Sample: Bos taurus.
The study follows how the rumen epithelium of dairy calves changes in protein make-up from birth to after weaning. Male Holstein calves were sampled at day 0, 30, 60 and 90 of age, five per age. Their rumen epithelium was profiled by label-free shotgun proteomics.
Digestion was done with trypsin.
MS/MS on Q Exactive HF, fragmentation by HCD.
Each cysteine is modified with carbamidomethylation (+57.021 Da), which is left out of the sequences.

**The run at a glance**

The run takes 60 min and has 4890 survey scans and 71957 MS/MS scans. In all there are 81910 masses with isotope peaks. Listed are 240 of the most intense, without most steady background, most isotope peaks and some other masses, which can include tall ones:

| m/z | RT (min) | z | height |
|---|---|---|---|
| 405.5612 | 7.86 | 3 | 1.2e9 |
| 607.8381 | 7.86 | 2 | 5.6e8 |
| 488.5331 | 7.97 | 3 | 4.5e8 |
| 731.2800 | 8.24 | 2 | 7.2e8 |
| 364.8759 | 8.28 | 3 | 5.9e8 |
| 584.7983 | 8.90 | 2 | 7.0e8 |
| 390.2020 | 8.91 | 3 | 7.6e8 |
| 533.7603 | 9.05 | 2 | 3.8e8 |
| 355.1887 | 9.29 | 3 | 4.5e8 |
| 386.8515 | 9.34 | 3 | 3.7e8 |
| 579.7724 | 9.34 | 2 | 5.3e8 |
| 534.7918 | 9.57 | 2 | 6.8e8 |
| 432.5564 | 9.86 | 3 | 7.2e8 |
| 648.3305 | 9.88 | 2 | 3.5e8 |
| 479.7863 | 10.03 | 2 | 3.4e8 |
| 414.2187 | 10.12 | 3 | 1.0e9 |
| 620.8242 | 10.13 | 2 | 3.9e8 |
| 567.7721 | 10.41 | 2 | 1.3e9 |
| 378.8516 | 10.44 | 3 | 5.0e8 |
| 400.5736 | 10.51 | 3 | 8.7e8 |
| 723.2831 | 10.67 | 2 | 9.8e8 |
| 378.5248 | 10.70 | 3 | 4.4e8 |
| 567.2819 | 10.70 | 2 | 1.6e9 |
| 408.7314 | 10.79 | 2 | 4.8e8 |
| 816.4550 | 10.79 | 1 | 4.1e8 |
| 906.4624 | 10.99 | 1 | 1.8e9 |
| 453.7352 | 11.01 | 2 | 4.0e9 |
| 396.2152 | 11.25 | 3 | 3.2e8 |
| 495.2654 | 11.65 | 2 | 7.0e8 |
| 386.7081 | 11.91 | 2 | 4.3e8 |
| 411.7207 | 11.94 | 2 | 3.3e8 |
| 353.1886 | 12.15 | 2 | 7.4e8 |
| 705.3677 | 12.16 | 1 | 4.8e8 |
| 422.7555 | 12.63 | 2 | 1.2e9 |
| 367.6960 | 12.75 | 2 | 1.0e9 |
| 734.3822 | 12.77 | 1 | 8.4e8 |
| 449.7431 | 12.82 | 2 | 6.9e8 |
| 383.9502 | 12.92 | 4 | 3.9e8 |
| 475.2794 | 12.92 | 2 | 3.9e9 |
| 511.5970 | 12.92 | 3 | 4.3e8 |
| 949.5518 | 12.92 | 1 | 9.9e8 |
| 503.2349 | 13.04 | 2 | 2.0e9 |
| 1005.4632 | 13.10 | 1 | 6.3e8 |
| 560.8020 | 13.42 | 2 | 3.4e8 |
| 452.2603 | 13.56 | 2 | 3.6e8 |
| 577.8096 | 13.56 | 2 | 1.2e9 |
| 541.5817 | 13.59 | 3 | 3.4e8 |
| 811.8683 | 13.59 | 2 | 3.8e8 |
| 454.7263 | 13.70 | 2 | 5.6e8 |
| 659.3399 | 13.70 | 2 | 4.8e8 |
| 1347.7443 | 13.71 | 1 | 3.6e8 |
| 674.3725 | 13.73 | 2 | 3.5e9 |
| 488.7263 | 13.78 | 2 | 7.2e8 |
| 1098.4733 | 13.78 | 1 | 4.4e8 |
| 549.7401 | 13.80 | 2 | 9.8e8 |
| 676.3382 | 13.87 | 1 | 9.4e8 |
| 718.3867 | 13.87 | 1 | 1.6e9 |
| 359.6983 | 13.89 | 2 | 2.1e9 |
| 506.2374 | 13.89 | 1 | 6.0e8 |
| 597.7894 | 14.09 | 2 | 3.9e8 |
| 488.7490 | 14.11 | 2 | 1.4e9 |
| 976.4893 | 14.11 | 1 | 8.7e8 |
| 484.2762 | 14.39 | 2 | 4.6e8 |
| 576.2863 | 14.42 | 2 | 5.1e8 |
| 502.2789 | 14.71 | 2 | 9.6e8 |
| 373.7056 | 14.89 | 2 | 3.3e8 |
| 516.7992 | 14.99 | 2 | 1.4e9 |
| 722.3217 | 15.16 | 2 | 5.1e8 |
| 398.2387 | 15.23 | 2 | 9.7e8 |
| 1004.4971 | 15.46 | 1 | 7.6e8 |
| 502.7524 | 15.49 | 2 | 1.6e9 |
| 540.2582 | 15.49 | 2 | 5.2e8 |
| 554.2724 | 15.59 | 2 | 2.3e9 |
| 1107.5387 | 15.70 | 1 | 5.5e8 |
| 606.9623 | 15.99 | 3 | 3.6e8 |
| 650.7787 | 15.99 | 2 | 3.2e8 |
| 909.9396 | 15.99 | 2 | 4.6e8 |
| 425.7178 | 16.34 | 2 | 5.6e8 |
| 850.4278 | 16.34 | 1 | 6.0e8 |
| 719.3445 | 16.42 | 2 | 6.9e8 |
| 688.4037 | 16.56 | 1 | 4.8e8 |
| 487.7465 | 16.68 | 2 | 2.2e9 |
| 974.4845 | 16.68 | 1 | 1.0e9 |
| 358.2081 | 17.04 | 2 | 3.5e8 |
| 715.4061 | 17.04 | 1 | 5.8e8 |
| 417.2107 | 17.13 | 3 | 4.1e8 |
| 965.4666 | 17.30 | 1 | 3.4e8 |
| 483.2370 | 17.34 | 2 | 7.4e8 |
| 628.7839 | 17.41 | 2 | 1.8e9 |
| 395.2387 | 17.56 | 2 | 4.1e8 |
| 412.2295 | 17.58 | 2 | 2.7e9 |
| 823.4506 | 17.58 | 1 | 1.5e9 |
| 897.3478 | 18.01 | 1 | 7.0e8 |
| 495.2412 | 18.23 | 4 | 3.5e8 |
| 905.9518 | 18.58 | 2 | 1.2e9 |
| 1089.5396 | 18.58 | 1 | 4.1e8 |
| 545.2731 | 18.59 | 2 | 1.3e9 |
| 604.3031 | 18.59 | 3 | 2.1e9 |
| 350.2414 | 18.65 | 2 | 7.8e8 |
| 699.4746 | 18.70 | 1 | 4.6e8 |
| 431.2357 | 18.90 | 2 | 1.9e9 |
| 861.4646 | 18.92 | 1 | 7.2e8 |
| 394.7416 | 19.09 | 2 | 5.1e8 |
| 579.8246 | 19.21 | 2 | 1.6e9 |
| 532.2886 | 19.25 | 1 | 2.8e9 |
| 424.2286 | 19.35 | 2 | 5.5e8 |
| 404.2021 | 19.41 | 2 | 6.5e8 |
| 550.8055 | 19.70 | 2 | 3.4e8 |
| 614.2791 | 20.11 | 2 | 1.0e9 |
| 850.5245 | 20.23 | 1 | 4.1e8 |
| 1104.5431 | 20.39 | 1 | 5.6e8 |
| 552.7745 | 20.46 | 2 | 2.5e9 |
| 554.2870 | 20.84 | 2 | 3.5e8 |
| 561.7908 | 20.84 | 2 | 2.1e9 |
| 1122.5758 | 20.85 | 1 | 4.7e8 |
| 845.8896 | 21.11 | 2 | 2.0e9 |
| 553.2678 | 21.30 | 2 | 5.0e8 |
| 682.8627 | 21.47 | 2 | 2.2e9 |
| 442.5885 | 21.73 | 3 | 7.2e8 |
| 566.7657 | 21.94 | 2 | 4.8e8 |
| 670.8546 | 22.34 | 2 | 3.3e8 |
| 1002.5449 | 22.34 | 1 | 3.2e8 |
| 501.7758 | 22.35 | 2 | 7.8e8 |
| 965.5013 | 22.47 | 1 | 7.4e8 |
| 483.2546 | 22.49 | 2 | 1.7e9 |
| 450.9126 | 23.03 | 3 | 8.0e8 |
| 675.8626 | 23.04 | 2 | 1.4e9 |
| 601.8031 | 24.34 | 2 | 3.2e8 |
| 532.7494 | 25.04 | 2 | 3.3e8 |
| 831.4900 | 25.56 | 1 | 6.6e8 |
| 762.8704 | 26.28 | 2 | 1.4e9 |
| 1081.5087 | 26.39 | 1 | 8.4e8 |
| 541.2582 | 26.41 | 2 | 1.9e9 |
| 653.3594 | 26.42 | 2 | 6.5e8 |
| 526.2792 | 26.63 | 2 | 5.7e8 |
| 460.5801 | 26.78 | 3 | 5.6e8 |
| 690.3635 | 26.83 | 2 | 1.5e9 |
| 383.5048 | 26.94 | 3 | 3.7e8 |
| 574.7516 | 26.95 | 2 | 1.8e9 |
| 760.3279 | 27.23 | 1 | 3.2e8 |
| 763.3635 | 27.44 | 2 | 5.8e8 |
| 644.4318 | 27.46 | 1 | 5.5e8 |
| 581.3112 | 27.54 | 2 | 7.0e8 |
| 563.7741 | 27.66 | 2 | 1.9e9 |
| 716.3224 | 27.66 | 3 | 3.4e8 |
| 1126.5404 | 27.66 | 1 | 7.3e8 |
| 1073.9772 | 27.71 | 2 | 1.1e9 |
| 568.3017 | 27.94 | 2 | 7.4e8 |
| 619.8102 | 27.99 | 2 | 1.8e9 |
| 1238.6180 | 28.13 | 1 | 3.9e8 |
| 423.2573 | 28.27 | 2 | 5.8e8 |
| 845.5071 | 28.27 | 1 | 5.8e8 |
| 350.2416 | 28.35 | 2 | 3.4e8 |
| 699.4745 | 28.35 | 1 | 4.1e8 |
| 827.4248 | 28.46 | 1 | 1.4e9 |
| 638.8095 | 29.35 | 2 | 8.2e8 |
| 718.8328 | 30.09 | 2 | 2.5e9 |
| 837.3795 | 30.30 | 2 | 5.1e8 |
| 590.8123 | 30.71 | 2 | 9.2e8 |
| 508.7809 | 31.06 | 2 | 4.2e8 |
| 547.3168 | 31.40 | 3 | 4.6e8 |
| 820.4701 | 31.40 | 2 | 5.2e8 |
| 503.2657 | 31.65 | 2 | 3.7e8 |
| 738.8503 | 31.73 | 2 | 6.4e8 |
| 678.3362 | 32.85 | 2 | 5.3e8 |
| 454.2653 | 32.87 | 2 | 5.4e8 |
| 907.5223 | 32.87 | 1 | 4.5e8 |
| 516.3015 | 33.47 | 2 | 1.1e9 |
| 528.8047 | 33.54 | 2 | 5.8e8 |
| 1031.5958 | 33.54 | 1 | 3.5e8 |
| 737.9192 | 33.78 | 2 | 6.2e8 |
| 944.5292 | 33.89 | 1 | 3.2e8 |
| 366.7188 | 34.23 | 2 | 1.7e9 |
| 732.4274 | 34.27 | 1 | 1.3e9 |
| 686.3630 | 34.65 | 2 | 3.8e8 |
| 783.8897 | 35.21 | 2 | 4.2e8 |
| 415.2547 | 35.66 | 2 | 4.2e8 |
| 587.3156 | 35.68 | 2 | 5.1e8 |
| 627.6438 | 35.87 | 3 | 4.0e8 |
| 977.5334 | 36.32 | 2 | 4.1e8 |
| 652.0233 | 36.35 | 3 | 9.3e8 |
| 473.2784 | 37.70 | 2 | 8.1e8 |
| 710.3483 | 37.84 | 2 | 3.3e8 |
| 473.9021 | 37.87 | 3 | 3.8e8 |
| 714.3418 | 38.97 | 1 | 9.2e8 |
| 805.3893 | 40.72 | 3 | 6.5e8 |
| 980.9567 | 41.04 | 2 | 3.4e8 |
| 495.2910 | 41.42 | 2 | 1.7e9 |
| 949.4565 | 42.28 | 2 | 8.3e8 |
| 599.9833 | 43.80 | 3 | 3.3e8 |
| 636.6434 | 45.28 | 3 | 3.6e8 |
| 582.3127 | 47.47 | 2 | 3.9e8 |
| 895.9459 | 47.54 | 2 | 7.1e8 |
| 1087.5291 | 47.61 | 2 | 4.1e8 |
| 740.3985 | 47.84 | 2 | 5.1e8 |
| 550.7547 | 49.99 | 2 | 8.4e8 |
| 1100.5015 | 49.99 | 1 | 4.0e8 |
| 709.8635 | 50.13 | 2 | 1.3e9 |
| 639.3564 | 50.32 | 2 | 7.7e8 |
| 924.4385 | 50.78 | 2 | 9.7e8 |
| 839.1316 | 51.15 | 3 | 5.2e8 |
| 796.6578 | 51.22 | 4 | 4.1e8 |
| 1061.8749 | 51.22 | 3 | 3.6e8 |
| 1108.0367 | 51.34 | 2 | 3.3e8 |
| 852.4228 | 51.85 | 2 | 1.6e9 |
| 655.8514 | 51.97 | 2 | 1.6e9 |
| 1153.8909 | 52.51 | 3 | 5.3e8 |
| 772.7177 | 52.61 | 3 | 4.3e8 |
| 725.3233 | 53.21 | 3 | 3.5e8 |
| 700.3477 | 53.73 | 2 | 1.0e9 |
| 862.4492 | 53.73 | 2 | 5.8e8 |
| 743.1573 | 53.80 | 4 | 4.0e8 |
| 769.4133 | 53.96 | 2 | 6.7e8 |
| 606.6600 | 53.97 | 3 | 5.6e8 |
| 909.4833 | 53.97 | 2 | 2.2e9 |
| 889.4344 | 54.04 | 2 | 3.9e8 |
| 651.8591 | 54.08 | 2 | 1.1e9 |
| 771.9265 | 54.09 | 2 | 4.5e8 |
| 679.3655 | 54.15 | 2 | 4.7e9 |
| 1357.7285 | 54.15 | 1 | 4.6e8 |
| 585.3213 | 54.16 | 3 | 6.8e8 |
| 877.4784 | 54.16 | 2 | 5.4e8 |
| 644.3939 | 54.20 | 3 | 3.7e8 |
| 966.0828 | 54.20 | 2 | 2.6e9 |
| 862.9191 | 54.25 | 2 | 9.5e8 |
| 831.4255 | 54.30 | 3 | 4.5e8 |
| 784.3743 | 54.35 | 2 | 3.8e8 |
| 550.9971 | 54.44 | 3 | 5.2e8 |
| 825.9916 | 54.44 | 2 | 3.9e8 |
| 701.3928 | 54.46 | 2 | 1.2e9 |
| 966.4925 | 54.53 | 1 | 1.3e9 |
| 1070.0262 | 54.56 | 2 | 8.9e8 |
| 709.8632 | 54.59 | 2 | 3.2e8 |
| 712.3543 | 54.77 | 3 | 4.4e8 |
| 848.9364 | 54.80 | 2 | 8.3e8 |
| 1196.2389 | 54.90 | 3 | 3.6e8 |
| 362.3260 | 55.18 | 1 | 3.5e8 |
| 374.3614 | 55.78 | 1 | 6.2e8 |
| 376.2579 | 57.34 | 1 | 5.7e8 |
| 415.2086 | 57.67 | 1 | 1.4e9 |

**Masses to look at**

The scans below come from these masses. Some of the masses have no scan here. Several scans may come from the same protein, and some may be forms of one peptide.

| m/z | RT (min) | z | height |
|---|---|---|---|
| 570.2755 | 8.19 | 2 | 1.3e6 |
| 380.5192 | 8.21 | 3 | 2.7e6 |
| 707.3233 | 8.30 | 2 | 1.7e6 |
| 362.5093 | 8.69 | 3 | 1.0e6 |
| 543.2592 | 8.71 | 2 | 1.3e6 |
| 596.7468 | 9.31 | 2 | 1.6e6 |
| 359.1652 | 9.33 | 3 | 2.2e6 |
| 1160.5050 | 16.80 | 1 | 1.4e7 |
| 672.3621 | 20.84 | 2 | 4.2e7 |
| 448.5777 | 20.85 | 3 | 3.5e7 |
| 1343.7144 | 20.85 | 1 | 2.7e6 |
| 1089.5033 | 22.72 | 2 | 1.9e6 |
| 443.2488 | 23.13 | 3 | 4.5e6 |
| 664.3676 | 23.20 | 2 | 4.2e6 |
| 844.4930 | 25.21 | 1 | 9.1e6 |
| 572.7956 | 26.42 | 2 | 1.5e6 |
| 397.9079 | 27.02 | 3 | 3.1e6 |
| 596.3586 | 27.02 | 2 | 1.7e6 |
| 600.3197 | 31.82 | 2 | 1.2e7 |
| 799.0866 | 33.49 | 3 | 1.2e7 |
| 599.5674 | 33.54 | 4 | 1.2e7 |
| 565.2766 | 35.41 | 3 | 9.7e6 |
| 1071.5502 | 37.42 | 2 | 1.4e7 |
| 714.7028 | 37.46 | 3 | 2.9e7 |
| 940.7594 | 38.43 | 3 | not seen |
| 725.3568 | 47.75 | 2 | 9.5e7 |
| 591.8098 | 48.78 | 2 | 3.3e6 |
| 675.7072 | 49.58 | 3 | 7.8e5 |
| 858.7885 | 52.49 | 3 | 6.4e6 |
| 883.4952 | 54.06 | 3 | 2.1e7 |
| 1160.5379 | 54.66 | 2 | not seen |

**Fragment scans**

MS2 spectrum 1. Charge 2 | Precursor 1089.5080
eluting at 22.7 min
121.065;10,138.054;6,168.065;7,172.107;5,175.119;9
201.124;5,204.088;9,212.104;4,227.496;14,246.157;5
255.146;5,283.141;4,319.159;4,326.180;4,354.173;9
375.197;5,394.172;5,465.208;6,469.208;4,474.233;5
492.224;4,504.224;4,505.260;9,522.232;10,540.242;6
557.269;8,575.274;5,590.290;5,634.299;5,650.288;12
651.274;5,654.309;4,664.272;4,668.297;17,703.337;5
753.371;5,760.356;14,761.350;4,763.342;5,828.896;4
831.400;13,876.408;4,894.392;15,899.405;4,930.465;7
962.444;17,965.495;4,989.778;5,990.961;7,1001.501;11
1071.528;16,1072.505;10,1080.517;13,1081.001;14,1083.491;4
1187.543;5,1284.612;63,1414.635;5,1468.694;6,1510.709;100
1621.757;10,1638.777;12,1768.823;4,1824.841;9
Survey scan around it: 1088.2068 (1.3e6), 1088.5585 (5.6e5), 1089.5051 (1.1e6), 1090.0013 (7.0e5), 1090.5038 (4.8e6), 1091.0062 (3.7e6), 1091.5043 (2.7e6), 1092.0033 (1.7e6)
Ions assigned: 1510.709 is y16 | 1284.612 is y14 | 668.297 is b8 | 894.392 is b10 | 1081.001 is parent-NH3++ | 760.356 is y8 | 831.400 is y9 | 1080.517 is parent-H2O++ | 1638.777 is y17 | 650.288 is b8-H2O | 1001.501 is y11 | 1621.757 is y17-NH3 | 522.232 is b7-H2O | 175.119 is y1 | 1824.841 is y19 | 354.173 is b5 | 557.269 is y5-H2O | 930.465 is y10 | 540.242 is b7 | 575.274 is y5 | 651.274 is b8-NH3 | 255.146 is a4 | 1187.543 is y13 | 703.337 is y7 | 634.299 is y14-NH3++ | 375.197 is y3 | 246.157 is y2 | 212.104 is b3 | 326.180 is a5 | 283.141 is b4
Top candidate: GPGAAGEQPEPGEAVAGGAAEEAR, 99%
From: Golgi resident protein GCP60 (ACBD3, F1MRE5)

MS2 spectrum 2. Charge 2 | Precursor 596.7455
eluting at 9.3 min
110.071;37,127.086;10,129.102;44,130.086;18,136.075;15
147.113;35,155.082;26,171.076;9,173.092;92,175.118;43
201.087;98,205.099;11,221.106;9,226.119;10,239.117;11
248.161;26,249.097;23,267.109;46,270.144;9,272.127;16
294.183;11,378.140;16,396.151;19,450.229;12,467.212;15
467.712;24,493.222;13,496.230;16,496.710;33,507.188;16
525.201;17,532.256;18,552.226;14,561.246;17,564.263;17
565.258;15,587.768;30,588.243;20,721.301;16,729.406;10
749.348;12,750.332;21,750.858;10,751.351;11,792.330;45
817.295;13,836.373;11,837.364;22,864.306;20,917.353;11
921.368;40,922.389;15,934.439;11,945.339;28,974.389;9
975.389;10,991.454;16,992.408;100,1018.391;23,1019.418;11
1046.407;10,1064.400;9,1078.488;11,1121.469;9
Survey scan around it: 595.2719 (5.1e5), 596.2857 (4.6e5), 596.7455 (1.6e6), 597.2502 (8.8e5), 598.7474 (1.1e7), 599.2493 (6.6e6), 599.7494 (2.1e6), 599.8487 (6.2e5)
Ions assigned: nothing assigned
Top candidate: no reliable match

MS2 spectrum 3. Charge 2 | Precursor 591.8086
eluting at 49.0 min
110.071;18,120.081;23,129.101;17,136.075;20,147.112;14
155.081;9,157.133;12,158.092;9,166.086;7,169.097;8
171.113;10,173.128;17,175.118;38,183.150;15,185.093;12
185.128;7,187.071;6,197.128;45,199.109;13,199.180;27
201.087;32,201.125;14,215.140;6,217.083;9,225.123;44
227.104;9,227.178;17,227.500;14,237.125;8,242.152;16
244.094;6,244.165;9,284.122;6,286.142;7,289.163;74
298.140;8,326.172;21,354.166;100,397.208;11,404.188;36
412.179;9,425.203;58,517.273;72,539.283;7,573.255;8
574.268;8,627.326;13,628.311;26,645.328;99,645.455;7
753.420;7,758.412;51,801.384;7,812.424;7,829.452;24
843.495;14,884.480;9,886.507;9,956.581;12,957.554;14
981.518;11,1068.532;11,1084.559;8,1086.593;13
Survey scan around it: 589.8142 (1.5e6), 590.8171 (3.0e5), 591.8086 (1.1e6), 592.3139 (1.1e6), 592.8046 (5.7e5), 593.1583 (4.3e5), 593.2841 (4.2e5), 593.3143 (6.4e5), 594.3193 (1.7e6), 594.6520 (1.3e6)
Ions assigned: 354.166 is b3 | 645.328 is y6 | 289.163 is y3 | 517.273 is y5 | 425.203 is b4 | 758.412 is y7 | 197.128 is a2 | 225.123 is b2 | 175.118 is y1 | 404.188 is y4 | 201.087 is internal EA | 628.311 is y6-NH3 | 829.452 is y8 | 326.172 is a3 | 627.326 is y6-H2O | 157.133 is internal AL-CO | 397.208 is a4 | 158.092 is y1-NH3 | 185.128 is internal AL | 812.424 is y8-NH3
Top candidate: (-17.03)-QLEALQLDGGR, 99%
From: Keratin, type II cytoskeletal 7 (KRT7, Q29S21) (or a close relative)

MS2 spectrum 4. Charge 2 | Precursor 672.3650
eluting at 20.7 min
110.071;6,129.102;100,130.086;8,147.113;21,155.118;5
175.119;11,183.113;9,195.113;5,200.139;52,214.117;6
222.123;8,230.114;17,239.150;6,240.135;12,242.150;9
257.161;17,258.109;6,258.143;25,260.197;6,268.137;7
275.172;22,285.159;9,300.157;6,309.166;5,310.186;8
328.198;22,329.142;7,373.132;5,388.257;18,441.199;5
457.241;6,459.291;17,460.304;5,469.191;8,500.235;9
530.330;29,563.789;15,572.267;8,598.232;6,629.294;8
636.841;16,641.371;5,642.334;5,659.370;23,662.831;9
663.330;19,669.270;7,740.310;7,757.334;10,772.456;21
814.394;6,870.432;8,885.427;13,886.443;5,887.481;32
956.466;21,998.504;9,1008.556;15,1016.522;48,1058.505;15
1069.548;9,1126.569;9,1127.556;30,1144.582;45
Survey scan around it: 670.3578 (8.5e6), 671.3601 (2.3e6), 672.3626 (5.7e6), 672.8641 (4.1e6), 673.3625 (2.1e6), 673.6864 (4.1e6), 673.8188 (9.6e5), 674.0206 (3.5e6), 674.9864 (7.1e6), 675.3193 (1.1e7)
Ions assigned: 129.102 is y1-H2O | 200.139 is b2 | 1016.522 is y9 | 1144.582 is y10 | 887.481 is y8 | 1127.556 is y10-NH3 | 530.330 is y5 | 258.143 is y2-NH3 | 659.370 is y6 | 275.172 is y2 | 328.198 is b3 | 772.456 is y7 | 147.113 is y1 | 956.466 is b9 | 388.257 is y3 | 459.291 is y4 | 230.114 is internal QE-CO | 257.161 is y2-H2O | 636.841 is y11++ | 563.789 is y10-H2O++ | 885.427 is b8 | 183.113 is b2-NH3 | 242.150 is internal LQ | 1126.569 is y10-H2O | 1069.548 is b10 | 130.086 is y1-NH3 | 572.267 is b5 | 310.186 is b3-H2O | 814.394 is b7 | 457.241 is b4 | 258.109 is internal QE | 373.132 is internal QED
Top candidate: AKQEDLEAALQK, 99%
From: Keratin, type II cytoskeletal 7 (KRT7, Q29S21) (or a close relative)

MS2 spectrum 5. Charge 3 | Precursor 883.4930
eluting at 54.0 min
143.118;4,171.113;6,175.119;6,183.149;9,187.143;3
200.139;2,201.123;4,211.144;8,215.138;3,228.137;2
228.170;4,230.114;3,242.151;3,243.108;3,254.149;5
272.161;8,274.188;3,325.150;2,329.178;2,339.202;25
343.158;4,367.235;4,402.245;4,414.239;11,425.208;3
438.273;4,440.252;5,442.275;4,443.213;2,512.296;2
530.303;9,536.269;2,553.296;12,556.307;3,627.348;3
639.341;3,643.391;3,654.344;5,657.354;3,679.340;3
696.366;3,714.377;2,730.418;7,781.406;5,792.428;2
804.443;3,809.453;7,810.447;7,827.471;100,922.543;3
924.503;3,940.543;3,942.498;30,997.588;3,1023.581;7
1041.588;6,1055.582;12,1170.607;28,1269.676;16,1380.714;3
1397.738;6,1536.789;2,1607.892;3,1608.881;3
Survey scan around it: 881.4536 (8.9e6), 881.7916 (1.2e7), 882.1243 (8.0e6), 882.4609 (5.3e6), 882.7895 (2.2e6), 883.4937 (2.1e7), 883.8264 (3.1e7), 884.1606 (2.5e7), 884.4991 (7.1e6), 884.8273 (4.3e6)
Ions assigned: 827.471 is b8 | 942.498 is y8 | 1170.607 is y10 | 339.202 is internal PLQ | 1269.676 is y11 | 553.296 is internal PLQVD | 1055.582 is y9 | 414.239 is y7++ | 183.149 is internal PL-CO | 530.303 is y4 | 272.161 is b3 | 211.144 is internal PL | 730.418 is y6 | 809.453 is b8-H2O | 1023.581 is b10-H2O | 175.119 is y1 | 171.113 is b2 | 1397.738 is y12 | 1041.588 is b10 | 254.149 is b3-H2O | 440.252 is internal TPLQ | 201.123 is internal VT | 143.118 is a2 | 343.158 is internal QVD | 438.273 is internal PLQV | 402.245 is y3 | 367.235 is b4-H2O | 643.391 is y5 | 627.348 is b6 | 243.108 is internal NQ | 1607.892 is y14 | 804.443 is y14++ | 940.543 is b9 | 187.143 is internal TI-CO | 696.366 is b7-H2O | 1380.714 is y12-NH3 | 215.138 is internal TI | 922.543 is b9-H2O | 274.188 is y2 | 242.151 is internal LQ | 512.296 is y4-H2O | 443.213 is internal VDID | 714.377 is b7
Top candidate: AVTINQSLLTPLQVDIDPSIQQVR, 99%
From: Keratin, type II cytoskeletal 7 (KRT7, Q29S21) (or a close relative)

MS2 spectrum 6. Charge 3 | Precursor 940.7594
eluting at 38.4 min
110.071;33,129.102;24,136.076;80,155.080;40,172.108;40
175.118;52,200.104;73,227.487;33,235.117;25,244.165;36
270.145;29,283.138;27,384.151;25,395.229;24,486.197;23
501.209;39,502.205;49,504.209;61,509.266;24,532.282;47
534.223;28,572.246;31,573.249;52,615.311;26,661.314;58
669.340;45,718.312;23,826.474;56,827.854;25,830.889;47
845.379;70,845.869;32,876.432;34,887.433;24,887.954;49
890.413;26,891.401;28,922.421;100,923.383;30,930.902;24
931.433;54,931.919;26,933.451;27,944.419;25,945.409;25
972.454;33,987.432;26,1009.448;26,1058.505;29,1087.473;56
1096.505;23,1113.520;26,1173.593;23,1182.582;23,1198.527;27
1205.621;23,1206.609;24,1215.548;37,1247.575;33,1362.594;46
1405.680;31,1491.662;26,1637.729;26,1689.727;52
Ions assigned: 136.076 is imm. Y | 200.104 is b2 | 845.379 is y14++ | 504.209 is b5-NH3 | 1087.473 is y9 | 1689.727 is y14 | 532.282 is y4 | 1362.594 is y11 | 669.340 is y5 | 172.108 is a2 | 1215.548 is y10 | 110.071 is imm. H | 972.454 is y8 | 283.138 is b3-H2O | 1198.527 is y10-NH3 | 1113.520 is b10-H2O | 1491.662 is y12 | 384.151 is internal YGY | 930.902 is y16++ | 129.102 is y1-H2O | 395.229 is y3
Top candidate: QATYGYYLGNPTEFQDTSDHHTFK, 90%
From: Reticulocalbin-1 (RCN1, G3N2L2)

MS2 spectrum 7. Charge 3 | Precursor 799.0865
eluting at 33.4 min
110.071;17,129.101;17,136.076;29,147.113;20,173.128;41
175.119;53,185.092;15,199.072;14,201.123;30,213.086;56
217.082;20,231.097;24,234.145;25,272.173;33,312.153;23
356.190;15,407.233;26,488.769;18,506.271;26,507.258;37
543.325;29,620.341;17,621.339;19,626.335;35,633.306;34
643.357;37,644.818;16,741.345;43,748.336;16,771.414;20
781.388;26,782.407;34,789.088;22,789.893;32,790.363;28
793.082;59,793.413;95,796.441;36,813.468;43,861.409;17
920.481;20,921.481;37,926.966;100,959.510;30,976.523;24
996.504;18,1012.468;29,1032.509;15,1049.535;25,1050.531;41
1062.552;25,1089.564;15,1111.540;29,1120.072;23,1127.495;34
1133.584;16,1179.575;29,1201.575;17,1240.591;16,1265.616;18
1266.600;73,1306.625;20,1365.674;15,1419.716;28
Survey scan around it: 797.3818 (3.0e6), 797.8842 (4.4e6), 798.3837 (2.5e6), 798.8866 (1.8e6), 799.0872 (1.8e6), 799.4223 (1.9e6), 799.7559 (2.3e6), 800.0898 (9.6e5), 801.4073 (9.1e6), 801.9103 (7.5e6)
Ions assigned: 926.966 is y19++ | 793.413 is parent-NH3+++ | 793.082 is parent-H2O+++ | 175.119 is y1 | 813.468 is y8 | 173.128 is a2 | 643.357 is y6 | 796.441 is y8-NH3 | 626.335 is y6-NH3 | 272.173 is y2 | 959.510 is y9-NH3 | 201.123 is b2 | 543.325 is b5 | 136.076 is imm. Y | 1419.716 is b15 | 407.233 is y8++ | 1062.552 is b22++ | 976.523 is y9 | 1306.625 is b14 | 488.769 is y9++ | 996.504 is y20-NH3++ | 1201.575 is b13-H2O | 644.818 is b14-H2O++ | 1089.564 is y22-NH3++
Top candidate: LSSVRPGGFGSSSSLYGLGASRPR, 90%
From: Keratin, type II cytoskeletal 7 (KRT7, Q29S21) (or a close relative)

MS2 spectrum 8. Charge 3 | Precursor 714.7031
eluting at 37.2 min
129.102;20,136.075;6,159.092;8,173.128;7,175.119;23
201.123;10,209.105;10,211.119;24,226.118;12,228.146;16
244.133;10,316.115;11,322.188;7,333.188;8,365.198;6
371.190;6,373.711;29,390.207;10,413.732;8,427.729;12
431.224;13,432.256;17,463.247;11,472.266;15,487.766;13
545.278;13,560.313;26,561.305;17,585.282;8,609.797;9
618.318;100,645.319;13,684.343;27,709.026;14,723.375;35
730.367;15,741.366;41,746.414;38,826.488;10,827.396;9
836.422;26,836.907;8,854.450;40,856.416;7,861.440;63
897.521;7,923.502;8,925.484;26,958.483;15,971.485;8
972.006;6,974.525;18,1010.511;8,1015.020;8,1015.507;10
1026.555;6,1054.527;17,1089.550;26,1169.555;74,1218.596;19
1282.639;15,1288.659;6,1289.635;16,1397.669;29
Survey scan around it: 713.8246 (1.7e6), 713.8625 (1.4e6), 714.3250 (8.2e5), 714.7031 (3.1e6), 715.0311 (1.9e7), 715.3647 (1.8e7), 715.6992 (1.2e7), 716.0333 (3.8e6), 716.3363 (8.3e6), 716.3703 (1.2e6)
Against scan 7, this peptide measures about 253.15 Da lighter. Shared peaks include that scan's b2 and y1. Shifted by that mass: scan 7's y6 to 390.207 (y4 here), y8 to 560.313 (y6 here), y9 to 723.375 (y7 here).
Ions assigned: 723.375 is y7 | 560.313 is y6 | 175.119 is y1 | 1289.635 is b14-NH3 | 709.026 is parent-NH3+++ | 645.319 is b14-NH3++ | 201.123 is b2 | 390.207 is y4 | 1010.511 is y10 | 971.485 is y20++ | 1015.020 is y21++ | 333.188 is y3 | 923.502 is y9 | 173.128 is a2 | 136.075 is imm. Y
Top candidate: LSSVRPGGFGSSSSLYGLGASR, 90%
From: Keratin, type II cytoskeletal 7 (KRT7, Q29S21) (or a close relative)

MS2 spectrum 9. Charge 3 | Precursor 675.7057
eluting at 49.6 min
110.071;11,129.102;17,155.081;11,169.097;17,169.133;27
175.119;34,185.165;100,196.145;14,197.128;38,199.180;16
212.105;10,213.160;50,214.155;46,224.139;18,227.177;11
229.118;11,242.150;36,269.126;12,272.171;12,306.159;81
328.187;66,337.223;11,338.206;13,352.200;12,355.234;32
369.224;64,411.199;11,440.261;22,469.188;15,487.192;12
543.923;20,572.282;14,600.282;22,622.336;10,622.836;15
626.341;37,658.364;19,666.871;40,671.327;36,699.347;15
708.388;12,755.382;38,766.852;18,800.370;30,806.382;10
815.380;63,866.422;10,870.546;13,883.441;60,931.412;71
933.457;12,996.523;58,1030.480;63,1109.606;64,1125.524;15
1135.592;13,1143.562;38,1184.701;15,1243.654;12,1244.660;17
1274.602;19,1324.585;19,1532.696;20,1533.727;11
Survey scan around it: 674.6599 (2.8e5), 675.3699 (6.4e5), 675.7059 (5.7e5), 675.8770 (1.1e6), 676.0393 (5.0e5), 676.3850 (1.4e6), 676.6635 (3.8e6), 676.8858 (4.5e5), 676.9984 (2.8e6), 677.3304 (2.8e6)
Ions assigned: nothing assigned
Top candidate: none found

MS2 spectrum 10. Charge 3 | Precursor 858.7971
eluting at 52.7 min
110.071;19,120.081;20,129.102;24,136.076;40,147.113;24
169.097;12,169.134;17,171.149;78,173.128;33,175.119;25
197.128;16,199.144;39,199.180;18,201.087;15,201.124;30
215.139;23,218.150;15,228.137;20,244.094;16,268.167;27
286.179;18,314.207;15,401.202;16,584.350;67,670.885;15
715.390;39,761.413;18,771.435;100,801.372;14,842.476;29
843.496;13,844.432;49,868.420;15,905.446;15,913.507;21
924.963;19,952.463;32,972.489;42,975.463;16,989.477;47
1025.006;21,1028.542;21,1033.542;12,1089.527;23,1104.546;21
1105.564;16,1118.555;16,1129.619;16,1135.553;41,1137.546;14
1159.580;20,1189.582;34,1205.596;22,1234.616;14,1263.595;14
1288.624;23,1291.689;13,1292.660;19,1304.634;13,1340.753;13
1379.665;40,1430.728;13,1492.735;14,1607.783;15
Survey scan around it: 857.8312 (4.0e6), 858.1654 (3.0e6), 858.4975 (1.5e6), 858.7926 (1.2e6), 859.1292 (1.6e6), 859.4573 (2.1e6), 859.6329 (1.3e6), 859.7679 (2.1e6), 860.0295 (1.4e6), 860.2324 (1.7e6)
Ions assigned: 584.350 is y5 | 844.432 is y7 | 972.489 is y8 | 1135.553 is y9 | 136.076 is imm. Y | 715.390 is y6 | 175.119 is y1 | 120.081 is imm. F | 670.885 is b12++ | 314.207 is internal SLI | 1234.616 is y10 | 1340.753 is b12
Top candidate: KLKPNPSLIFSDVYQEMPAQLR, 90%
From: 2-oxoisovalerate dehydrogenase subunit alpha, mitochondrial (BCKDHA, P11178)

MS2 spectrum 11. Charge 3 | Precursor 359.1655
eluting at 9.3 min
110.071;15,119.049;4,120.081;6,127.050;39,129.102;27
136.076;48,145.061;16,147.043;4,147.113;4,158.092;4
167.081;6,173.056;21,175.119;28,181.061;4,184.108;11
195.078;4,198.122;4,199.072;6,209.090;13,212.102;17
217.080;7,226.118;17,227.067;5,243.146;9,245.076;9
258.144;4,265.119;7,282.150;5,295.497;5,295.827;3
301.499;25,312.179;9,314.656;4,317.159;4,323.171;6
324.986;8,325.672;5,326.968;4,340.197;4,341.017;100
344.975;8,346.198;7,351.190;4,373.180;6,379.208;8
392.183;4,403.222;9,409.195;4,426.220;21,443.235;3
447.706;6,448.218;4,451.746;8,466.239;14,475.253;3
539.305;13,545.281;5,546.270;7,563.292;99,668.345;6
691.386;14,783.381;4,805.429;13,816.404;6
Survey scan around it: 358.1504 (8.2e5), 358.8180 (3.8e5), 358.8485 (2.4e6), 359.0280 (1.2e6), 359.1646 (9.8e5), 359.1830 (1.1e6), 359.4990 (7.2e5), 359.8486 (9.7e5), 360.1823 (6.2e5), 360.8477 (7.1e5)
Ions assigned: 136.076 is imm. Y | 175.119 is y1 | 426.220 is y3 | 110.071 is imm. H | 539.305 is y4 | 312.179 is y2 | 265.119 is a2 | 447.706 is y7-H2O++ | 668.345 is y5 | 325.672 is y5-H2O++ | 409.195 is y3-NH3 | 783.381 is y6 | 158.092 is y1-NH3
Top candidate: YEDEINHR, 99%
From: Keratin, type II cytoskeletal 7 (KRT7, Q29S21) (or a close relative)

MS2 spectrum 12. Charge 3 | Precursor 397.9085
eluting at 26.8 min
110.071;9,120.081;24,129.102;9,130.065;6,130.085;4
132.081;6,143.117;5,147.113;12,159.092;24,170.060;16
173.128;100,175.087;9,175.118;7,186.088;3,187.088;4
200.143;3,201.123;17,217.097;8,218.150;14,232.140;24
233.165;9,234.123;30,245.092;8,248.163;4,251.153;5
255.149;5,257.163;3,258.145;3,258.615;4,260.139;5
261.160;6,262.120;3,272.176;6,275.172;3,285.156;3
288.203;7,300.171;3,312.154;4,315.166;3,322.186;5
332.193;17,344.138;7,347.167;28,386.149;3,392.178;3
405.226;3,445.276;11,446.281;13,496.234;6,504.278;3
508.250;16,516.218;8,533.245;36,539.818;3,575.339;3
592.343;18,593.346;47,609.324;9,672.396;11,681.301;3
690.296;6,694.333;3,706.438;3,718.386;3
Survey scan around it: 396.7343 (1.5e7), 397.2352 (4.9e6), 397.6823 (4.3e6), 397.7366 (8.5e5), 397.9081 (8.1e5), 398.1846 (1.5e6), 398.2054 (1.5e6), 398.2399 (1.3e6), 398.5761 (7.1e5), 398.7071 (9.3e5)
Ions assigned: 147.113 is y1 | 672.396 is y6 | 129.102 is y1-H2O | 110.071 is imm. H | 143.117 is a2 | 130.085 is y1-NH3 | 248.163 is y2 | 575.339 is y5 | 539.818 is y10++ | 405.226 is y7++
Top candidate: LGVLHPDVITK, 90%
From: Phenylalanine--tRNA ligase beta subunit (FARSB, A0AAF6DLW2)

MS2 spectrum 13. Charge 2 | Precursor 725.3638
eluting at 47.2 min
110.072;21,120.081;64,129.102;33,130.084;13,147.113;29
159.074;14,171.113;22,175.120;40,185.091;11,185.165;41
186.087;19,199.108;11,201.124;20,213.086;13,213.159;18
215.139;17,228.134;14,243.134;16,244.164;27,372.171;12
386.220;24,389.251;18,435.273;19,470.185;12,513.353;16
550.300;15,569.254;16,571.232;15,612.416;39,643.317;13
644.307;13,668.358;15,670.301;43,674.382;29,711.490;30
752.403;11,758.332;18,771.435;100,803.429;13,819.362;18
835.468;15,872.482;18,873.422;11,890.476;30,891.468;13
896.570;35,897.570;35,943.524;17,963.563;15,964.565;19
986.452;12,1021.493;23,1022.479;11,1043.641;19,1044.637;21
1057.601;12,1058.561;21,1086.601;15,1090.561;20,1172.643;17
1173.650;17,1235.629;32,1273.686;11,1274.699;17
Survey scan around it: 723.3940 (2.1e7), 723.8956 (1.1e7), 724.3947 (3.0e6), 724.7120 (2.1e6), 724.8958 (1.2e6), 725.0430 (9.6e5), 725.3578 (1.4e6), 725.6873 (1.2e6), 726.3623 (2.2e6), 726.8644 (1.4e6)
Ions assigned: 120.081 is imm. F | 175.120 is y1 | 1235.629 is y10 | 1021.493 is y8 | 435.273 is y3 | 550.300 is y4
Top candidate: VDTLNDEIN(+0.98)FLR, 60%
From: Keratin, type II cytoskeletal 7 (KRT7, Q29S21) (or a close relative), if the peptide is right

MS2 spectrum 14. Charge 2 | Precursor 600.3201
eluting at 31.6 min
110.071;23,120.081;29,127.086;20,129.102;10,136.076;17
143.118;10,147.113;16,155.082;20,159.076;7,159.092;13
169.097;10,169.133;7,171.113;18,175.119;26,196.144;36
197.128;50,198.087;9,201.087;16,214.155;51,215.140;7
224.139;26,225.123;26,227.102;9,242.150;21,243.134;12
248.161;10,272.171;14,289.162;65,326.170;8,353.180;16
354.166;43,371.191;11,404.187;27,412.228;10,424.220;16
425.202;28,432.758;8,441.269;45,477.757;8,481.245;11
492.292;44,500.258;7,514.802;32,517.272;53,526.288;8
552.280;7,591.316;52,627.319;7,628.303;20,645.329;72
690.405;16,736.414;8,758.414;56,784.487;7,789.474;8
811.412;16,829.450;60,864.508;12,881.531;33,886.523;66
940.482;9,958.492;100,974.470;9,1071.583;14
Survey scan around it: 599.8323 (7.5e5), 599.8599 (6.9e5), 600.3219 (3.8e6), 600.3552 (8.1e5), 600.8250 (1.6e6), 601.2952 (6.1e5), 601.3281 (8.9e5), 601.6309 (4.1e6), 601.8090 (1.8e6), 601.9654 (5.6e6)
Compared with scan 3, the neutral mass is about 17.02 Da heavier. The peaks in common include that scan's y1, y3, y4, y5, y6, y7 and y8. Moved by the same mass: that scan's b2 to 242.150, b3 to 371.191.
Ions assigned: 958.492 is y9 | 645.329 is y6 | 289.162 is y3 | 829.450 is y8 | 758.414 is y7 | 517.272 is y5 | 591.316 is parent-H2O++ | 214.155 is a2 | 354.166 is b3-NH3 | 425.202 is b4-NH3 | 404.187 is y4 | 225.123 is b2-NH3 | 224.139 is b2-H2O | 175.119 is y1 | 242.150 is b2 | 628.303 is y6-NH3 | 353.180 is b3-H2O | 201.087 is internal EA | 424.220 is b4-H2O | 1071.583 is y10 | 243.134 is internal LE | 371.191 is b3 | 940.482 is y9-H2O | 627.319 is y6-H2O | 215.140 is internal LE-CO
Top candidate: QLEALQLDGGR, 99%
From: Keratin, type II cytoskeletal 7 (KRT7, Q29S21) (or a close relative)

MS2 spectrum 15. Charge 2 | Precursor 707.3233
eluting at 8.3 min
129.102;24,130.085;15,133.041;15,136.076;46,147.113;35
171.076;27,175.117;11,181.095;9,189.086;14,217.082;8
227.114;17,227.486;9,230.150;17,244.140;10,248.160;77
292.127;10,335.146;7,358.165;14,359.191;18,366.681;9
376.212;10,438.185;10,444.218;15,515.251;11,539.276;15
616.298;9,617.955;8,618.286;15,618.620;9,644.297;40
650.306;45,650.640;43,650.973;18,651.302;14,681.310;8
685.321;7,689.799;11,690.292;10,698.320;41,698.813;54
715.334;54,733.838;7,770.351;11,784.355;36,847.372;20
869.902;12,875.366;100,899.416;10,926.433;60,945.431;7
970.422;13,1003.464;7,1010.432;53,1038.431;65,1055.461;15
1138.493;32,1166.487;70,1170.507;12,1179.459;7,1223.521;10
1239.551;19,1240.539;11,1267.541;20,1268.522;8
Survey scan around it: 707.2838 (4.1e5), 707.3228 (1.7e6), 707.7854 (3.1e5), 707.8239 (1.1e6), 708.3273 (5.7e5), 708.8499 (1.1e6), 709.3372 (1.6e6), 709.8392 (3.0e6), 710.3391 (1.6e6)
Ions assigned: 875.366 is b8 | 248.160 is y2 | 1166.487 is b10 | 1038.431 is b9 | 715.334 is b7 | 698.813 is parent-NH3++ | 1010.432 is a9 | 136.076 is imm. Y | 698.320 is parent-H2O++ | 644.297 is b6 | 147.113 is y1 | 1138.493 is a10 | 129.102 is y1-H2O | 1267.541 is b11 | 847.372 is a8 | 359.191 is y3-NH3 | 227.114 is b2-NH3 | 230.150 is y2-H2O | 133.041 is imm. C(cam) | 130.085 is y1-NH3 | 539.276 is y4 | 444.218 is b4 | 358.165 is b7++ | 970.422 is y8 | 1170.507 is y10 | 515.251 is b5 | 770.351 is y6 | 376.212 is y3 | 438.185 is b8++ | 292.127 is internal YQ | 244.140 is b2 | 616.298 is a6 | 681.310 is y5-H2O
Top candidate: SRAEAEACYQTK, 99%
From: Keratin, type II cytoskeletal 7 (KRT7, Q29S21) (or a close relative)

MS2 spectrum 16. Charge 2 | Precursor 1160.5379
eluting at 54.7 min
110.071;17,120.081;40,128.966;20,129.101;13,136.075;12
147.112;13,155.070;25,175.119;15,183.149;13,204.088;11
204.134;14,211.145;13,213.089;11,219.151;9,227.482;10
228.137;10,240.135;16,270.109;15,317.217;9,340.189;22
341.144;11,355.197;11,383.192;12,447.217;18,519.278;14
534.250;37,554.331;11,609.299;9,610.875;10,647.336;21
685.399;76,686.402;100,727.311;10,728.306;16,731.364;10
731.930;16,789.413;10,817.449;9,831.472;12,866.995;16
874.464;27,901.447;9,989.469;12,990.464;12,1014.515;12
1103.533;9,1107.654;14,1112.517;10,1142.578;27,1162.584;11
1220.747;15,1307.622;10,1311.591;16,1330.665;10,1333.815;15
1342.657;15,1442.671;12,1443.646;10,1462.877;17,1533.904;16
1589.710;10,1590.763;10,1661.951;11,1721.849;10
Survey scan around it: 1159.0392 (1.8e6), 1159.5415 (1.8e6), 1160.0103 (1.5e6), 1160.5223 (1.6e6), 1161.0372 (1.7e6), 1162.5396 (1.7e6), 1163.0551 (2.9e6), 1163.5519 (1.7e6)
Ions assigned: 120.081 is imm. F | 1311.591 is y12 | 204.134 is y2 | 519.278 is y5 | 129.101 is y1-H2O | 147.112 is y1 | 136.075 is imm. Y | 731.364 is b6 | 789.413 is y8 | 1589.710 is y14 | 1112.517 is y10 | 317.217 is y3
Top candidate: DYPLELFMAQCYGNVSDLGK, 90%
From: 2-oxoisovalerate dehydrogenase subunit alpha, mitochondrial (BCKDHA, P11178)

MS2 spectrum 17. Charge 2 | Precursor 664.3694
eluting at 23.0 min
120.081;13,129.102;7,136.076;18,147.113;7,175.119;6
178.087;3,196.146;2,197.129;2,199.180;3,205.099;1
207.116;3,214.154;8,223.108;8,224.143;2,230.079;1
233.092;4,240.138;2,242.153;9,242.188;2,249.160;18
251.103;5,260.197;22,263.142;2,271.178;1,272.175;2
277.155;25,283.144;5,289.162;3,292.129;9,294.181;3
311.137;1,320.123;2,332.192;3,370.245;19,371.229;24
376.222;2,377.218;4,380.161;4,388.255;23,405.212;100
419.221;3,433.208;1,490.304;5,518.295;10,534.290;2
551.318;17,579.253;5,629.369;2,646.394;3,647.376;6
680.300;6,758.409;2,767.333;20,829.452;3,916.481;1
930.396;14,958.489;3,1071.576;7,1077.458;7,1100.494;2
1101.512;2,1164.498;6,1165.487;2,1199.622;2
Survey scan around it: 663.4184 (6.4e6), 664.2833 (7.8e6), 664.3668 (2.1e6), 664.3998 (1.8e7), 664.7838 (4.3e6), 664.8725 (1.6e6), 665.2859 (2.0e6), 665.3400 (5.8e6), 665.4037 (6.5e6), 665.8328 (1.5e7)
Compared with scan 14, the neutral mass is about 128.10 Da heavier. Recurring here: scan 14's y1, y3, y7, y8, y9 and y10. Moved by the same mass: scan 14's b2 to 370.245 (b3 here).
Ions assigned: 370.245 is b3 | 1071.576 is y10 | 175.119 is y1 | 289.162 is y3 | 829.452 is y8 | 958.489 is y9 | 1199.622 is y11 | 240.138 is b2-NH3 | 758.409 is y7
Top candidate: KQLEALQLDGGR, 90%
From: Keratin, type II cytoskeletal 7 (KRT7, Q29S21) (or a close relative)
Further peaks fit a co-eluting peptide: YSFYSTCSGQK, charge 2, m/z 664.28; its peaks: 147.113 is y1 | 251.103 is b2 | 332.192 is y3 | 419.221 is y4 | 579.253 is y5 | 680.300 is y6 | 767.333 is y7 | 930.396 is y8 | 1077.458 is y9 | 1164.498 is y10

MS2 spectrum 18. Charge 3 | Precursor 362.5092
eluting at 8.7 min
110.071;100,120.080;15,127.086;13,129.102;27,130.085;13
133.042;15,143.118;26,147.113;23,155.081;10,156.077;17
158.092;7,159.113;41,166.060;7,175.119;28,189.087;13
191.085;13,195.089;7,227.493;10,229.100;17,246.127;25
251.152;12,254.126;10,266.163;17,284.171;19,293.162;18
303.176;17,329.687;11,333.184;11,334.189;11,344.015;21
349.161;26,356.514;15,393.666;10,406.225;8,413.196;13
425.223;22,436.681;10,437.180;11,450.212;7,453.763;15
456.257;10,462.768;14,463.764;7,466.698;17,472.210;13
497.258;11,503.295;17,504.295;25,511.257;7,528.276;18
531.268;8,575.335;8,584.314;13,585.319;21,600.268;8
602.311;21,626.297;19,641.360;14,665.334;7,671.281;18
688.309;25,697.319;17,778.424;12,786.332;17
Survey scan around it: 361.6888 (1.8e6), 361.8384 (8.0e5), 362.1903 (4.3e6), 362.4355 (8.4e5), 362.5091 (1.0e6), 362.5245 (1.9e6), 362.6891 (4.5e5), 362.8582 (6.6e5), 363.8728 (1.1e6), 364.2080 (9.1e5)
Ions assigned: 110.071 is imm. H | 159.113 is a2 | 175.119 is y1 | 626.297 is y5 | 786.332 is y6 | 303.176 is y2 | 133.042 is imm. C(cam) | 497.258 is y4 | 393.666 is y6++ | 450.212 is y7++ | 158.092 is y1-NH3
Top candidate: SVLCEGHQR, 99%
From: Probable cytosolic iron-sulfur protein assembly protein CIAO1 (CIAO1, Q32PJ6)

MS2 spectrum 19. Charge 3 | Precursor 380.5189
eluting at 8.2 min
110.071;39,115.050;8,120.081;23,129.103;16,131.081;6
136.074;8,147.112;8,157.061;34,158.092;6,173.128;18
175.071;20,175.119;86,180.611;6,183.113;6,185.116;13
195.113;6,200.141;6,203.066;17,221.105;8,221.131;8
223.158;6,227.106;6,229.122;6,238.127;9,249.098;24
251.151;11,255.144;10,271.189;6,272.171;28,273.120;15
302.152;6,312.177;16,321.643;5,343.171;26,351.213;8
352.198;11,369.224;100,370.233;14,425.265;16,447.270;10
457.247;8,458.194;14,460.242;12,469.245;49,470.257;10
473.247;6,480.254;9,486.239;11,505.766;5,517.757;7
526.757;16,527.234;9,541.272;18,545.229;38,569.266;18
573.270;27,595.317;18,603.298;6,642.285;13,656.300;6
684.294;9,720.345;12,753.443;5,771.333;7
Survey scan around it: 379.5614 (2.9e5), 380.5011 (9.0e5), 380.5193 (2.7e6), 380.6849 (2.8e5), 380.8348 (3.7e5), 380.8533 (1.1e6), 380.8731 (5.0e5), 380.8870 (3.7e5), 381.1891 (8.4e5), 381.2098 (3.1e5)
Ions assigned: 369.224 is y3 | 175.119 is y1 | 469.245 is y8++ | 545.229 is b5 | 272.171 is y2 | 343.171 is internal DAR | 175.071 is a2 | 595.317 is y5 | 203.066 is b2 | 526.757 is y9++ | 273.120 is b5++ | 185.116 is y3++ | 642.285 is b6 | 460.242 is y8-H2O++ | 352.198 is y3-NH3 | 255.144 is y2-NH3 | 480.254 is y4-H2O | 351.213 is y3-H2O | 517.757 is y9-H2O++ | 771.333 is b7 | 158.092 is y1-NH3 | 195.113 is internal PP | 321.643 is b6++
Top candidate: SDARDPEPPR, 99%
From: TMX4 protein (TMX4, A6H732)

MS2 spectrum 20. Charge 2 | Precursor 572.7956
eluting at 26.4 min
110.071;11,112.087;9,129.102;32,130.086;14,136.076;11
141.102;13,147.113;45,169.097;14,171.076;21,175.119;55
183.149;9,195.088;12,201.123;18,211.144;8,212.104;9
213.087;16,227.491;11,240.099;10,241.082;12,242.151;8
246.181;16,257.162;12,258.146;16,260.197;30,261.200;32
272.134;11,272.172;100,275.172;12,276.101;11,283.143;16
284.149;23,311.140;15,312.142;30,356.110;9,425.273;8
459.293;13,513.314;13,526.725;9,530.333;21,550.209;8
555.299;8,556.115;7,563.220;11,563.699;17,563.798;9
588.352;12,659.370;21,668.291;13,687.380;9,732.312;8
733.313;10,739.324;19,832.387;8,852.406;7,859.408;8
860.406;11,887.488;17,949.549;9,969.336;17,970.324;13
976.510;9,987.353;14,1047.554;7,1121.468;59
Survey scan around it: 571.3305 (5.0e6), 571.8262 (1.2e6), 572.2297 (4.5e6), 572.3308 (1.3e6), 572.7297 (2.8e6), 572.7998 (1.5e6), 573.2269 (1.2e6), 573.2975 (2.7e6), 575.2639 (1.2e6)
Relative to scan 4, the neutral mass is about 199.14 Da lighter. The peaks in common include that scan's y1, y2, y4, y5, y6 and y8.
Ions assigned: 147.113 is y1 | 129.102 is y1-H2O | 659.370 is y6 | 530.333 is y5 | 739.324 is b7-H2O | 887.488 is y8 | 258.146 is y2-NH3 | 130.086 is y1-NH3 | 459.293 is y4 | 668.291 is b6-H2O | 275.172 is y2 | 241.082 is b2-NH3 | 257.162 is y2-H2O | 240.099 is b2-H2O | 563.798 is parent-H2O++ | 356.110 is b3-NH3 | 852.406 is b8-H2O
Top candidate: QEDLEAALQK, 99%
From: Keratin, type II cytoskeletal 7 (KRT7, Q29S21) (or a close relative)

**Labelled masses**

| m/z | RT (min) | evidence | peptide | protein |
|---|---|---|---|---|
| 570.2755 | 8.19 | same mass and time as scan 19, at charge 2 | SDARDPEPPR | TMX4 |
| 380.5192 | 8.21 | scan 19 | SDARDPEPPR | TMX4 |
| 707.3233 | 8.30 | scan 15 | SRAEAEACYQTK | KRT7 (or a close relative) |
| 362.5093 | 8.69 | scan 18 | SVLCEGHQR | CIAO1 |
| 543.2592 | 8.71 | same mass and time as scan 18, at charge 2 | SVLCEGHQR | CIAO1 |
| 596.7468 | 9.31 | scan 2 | unknown | - |
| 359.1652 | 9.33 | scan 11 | YEDEINHR | KRT7 (or a close relative) |
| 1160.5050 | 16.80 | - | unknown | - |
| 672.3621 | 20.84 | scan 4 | AKQEDLEAALQK | KRT7 (or a close relative) |
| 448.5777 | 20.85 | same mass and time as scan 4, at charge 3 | AKQEDLEAALQK | KRT7 (or a close relative) |
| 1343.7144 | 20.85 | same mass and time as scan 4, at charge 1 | AKQEDLEAALQK | KRT7 (or a close relative) |
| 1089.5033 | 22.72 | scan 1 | GPGAAGEQPEPGEAVAGGAAEEAR | ACBD3 |
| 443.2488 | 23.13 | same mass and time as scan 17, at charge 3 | KQLEALQLDGGR | KRT7 (or a close relative) |
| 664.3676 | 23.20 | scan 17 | KQLEALQLDGGR | KRT7 (or a close relative) |
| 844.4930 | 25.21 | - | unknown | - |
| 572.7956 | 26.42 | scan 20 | QEDLEAALQK | KRT7 (or a close relative) |
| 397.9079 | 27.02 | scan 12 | LGVLHPDVITK | FARSB |
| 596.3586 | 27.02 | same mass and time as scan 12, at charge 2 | LGVLHPDVITK | FARSB |
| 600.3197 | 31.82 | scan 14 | QLEALQLDGGR | KRT7 (or a close relative) |
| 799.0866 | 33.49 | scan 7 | LSSVRPGGFGSSSSLYGLGASRPR | KRT7 (or a close relative) |
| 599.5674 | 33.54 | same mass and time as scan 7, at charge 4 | LSSVRPGGFGSSSSLYGLGASRPR | KRT7 (or a close relative) |
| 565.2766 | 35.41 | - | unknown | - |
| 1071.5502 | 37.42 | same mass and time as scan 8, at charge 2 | LSSVRPGGFGSSSSLYGLGASR | KRT7 (or a close relative) |
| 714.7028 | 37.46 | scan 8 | LSSVRPGGFGSSSSLYGLGASR | KRT7 (or a close relative) |
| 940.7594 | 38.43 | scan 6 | QATYGYYLGNPTEFQDTSDHHTFK | RCN1 |
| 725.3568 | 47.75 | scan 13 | VDTLNDEIN(+0.98)FLR (uncertain) | KRT7 (or a close relative), if the peptide is right |
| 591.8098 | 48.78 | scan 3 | (-17.03)-QLEALQLDGGR | KRT7 (or a close relative) |
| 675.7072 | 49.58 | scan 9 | unknown | - |
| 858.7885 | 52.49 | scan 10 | KLKPNPSLIFSDVYQEMPAQLR | BCKDHA |
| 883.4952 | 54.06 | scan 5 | AVTINQSLLTPLQVDIDPSIQQVR | KRT7 (or a close relative) |
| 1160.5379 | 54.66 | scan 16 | DYPLELFMAQCYGNVSDLGK | BCKDHA |

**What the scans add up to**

- Scans 3, 4, 5, 7, 8, 11, 14, 15, 17 and 20: 9 peptides of Keratin, type II cytoskeletal 7 (KRT7, Q29S21). These scans cover residues 26-49, 66-89, 151-162, 181-188, 276-287 and 353-364 of its 466 residues. Scan 13 may belong here too.
- Scans 10 and 16: 2 peptides of 2-oxoisovalerate dehydrogenase subunit alpha, mitochondrial (BCKDHA, P11178). These scans cover residues 178-197 and 410-431 of its 455 residues.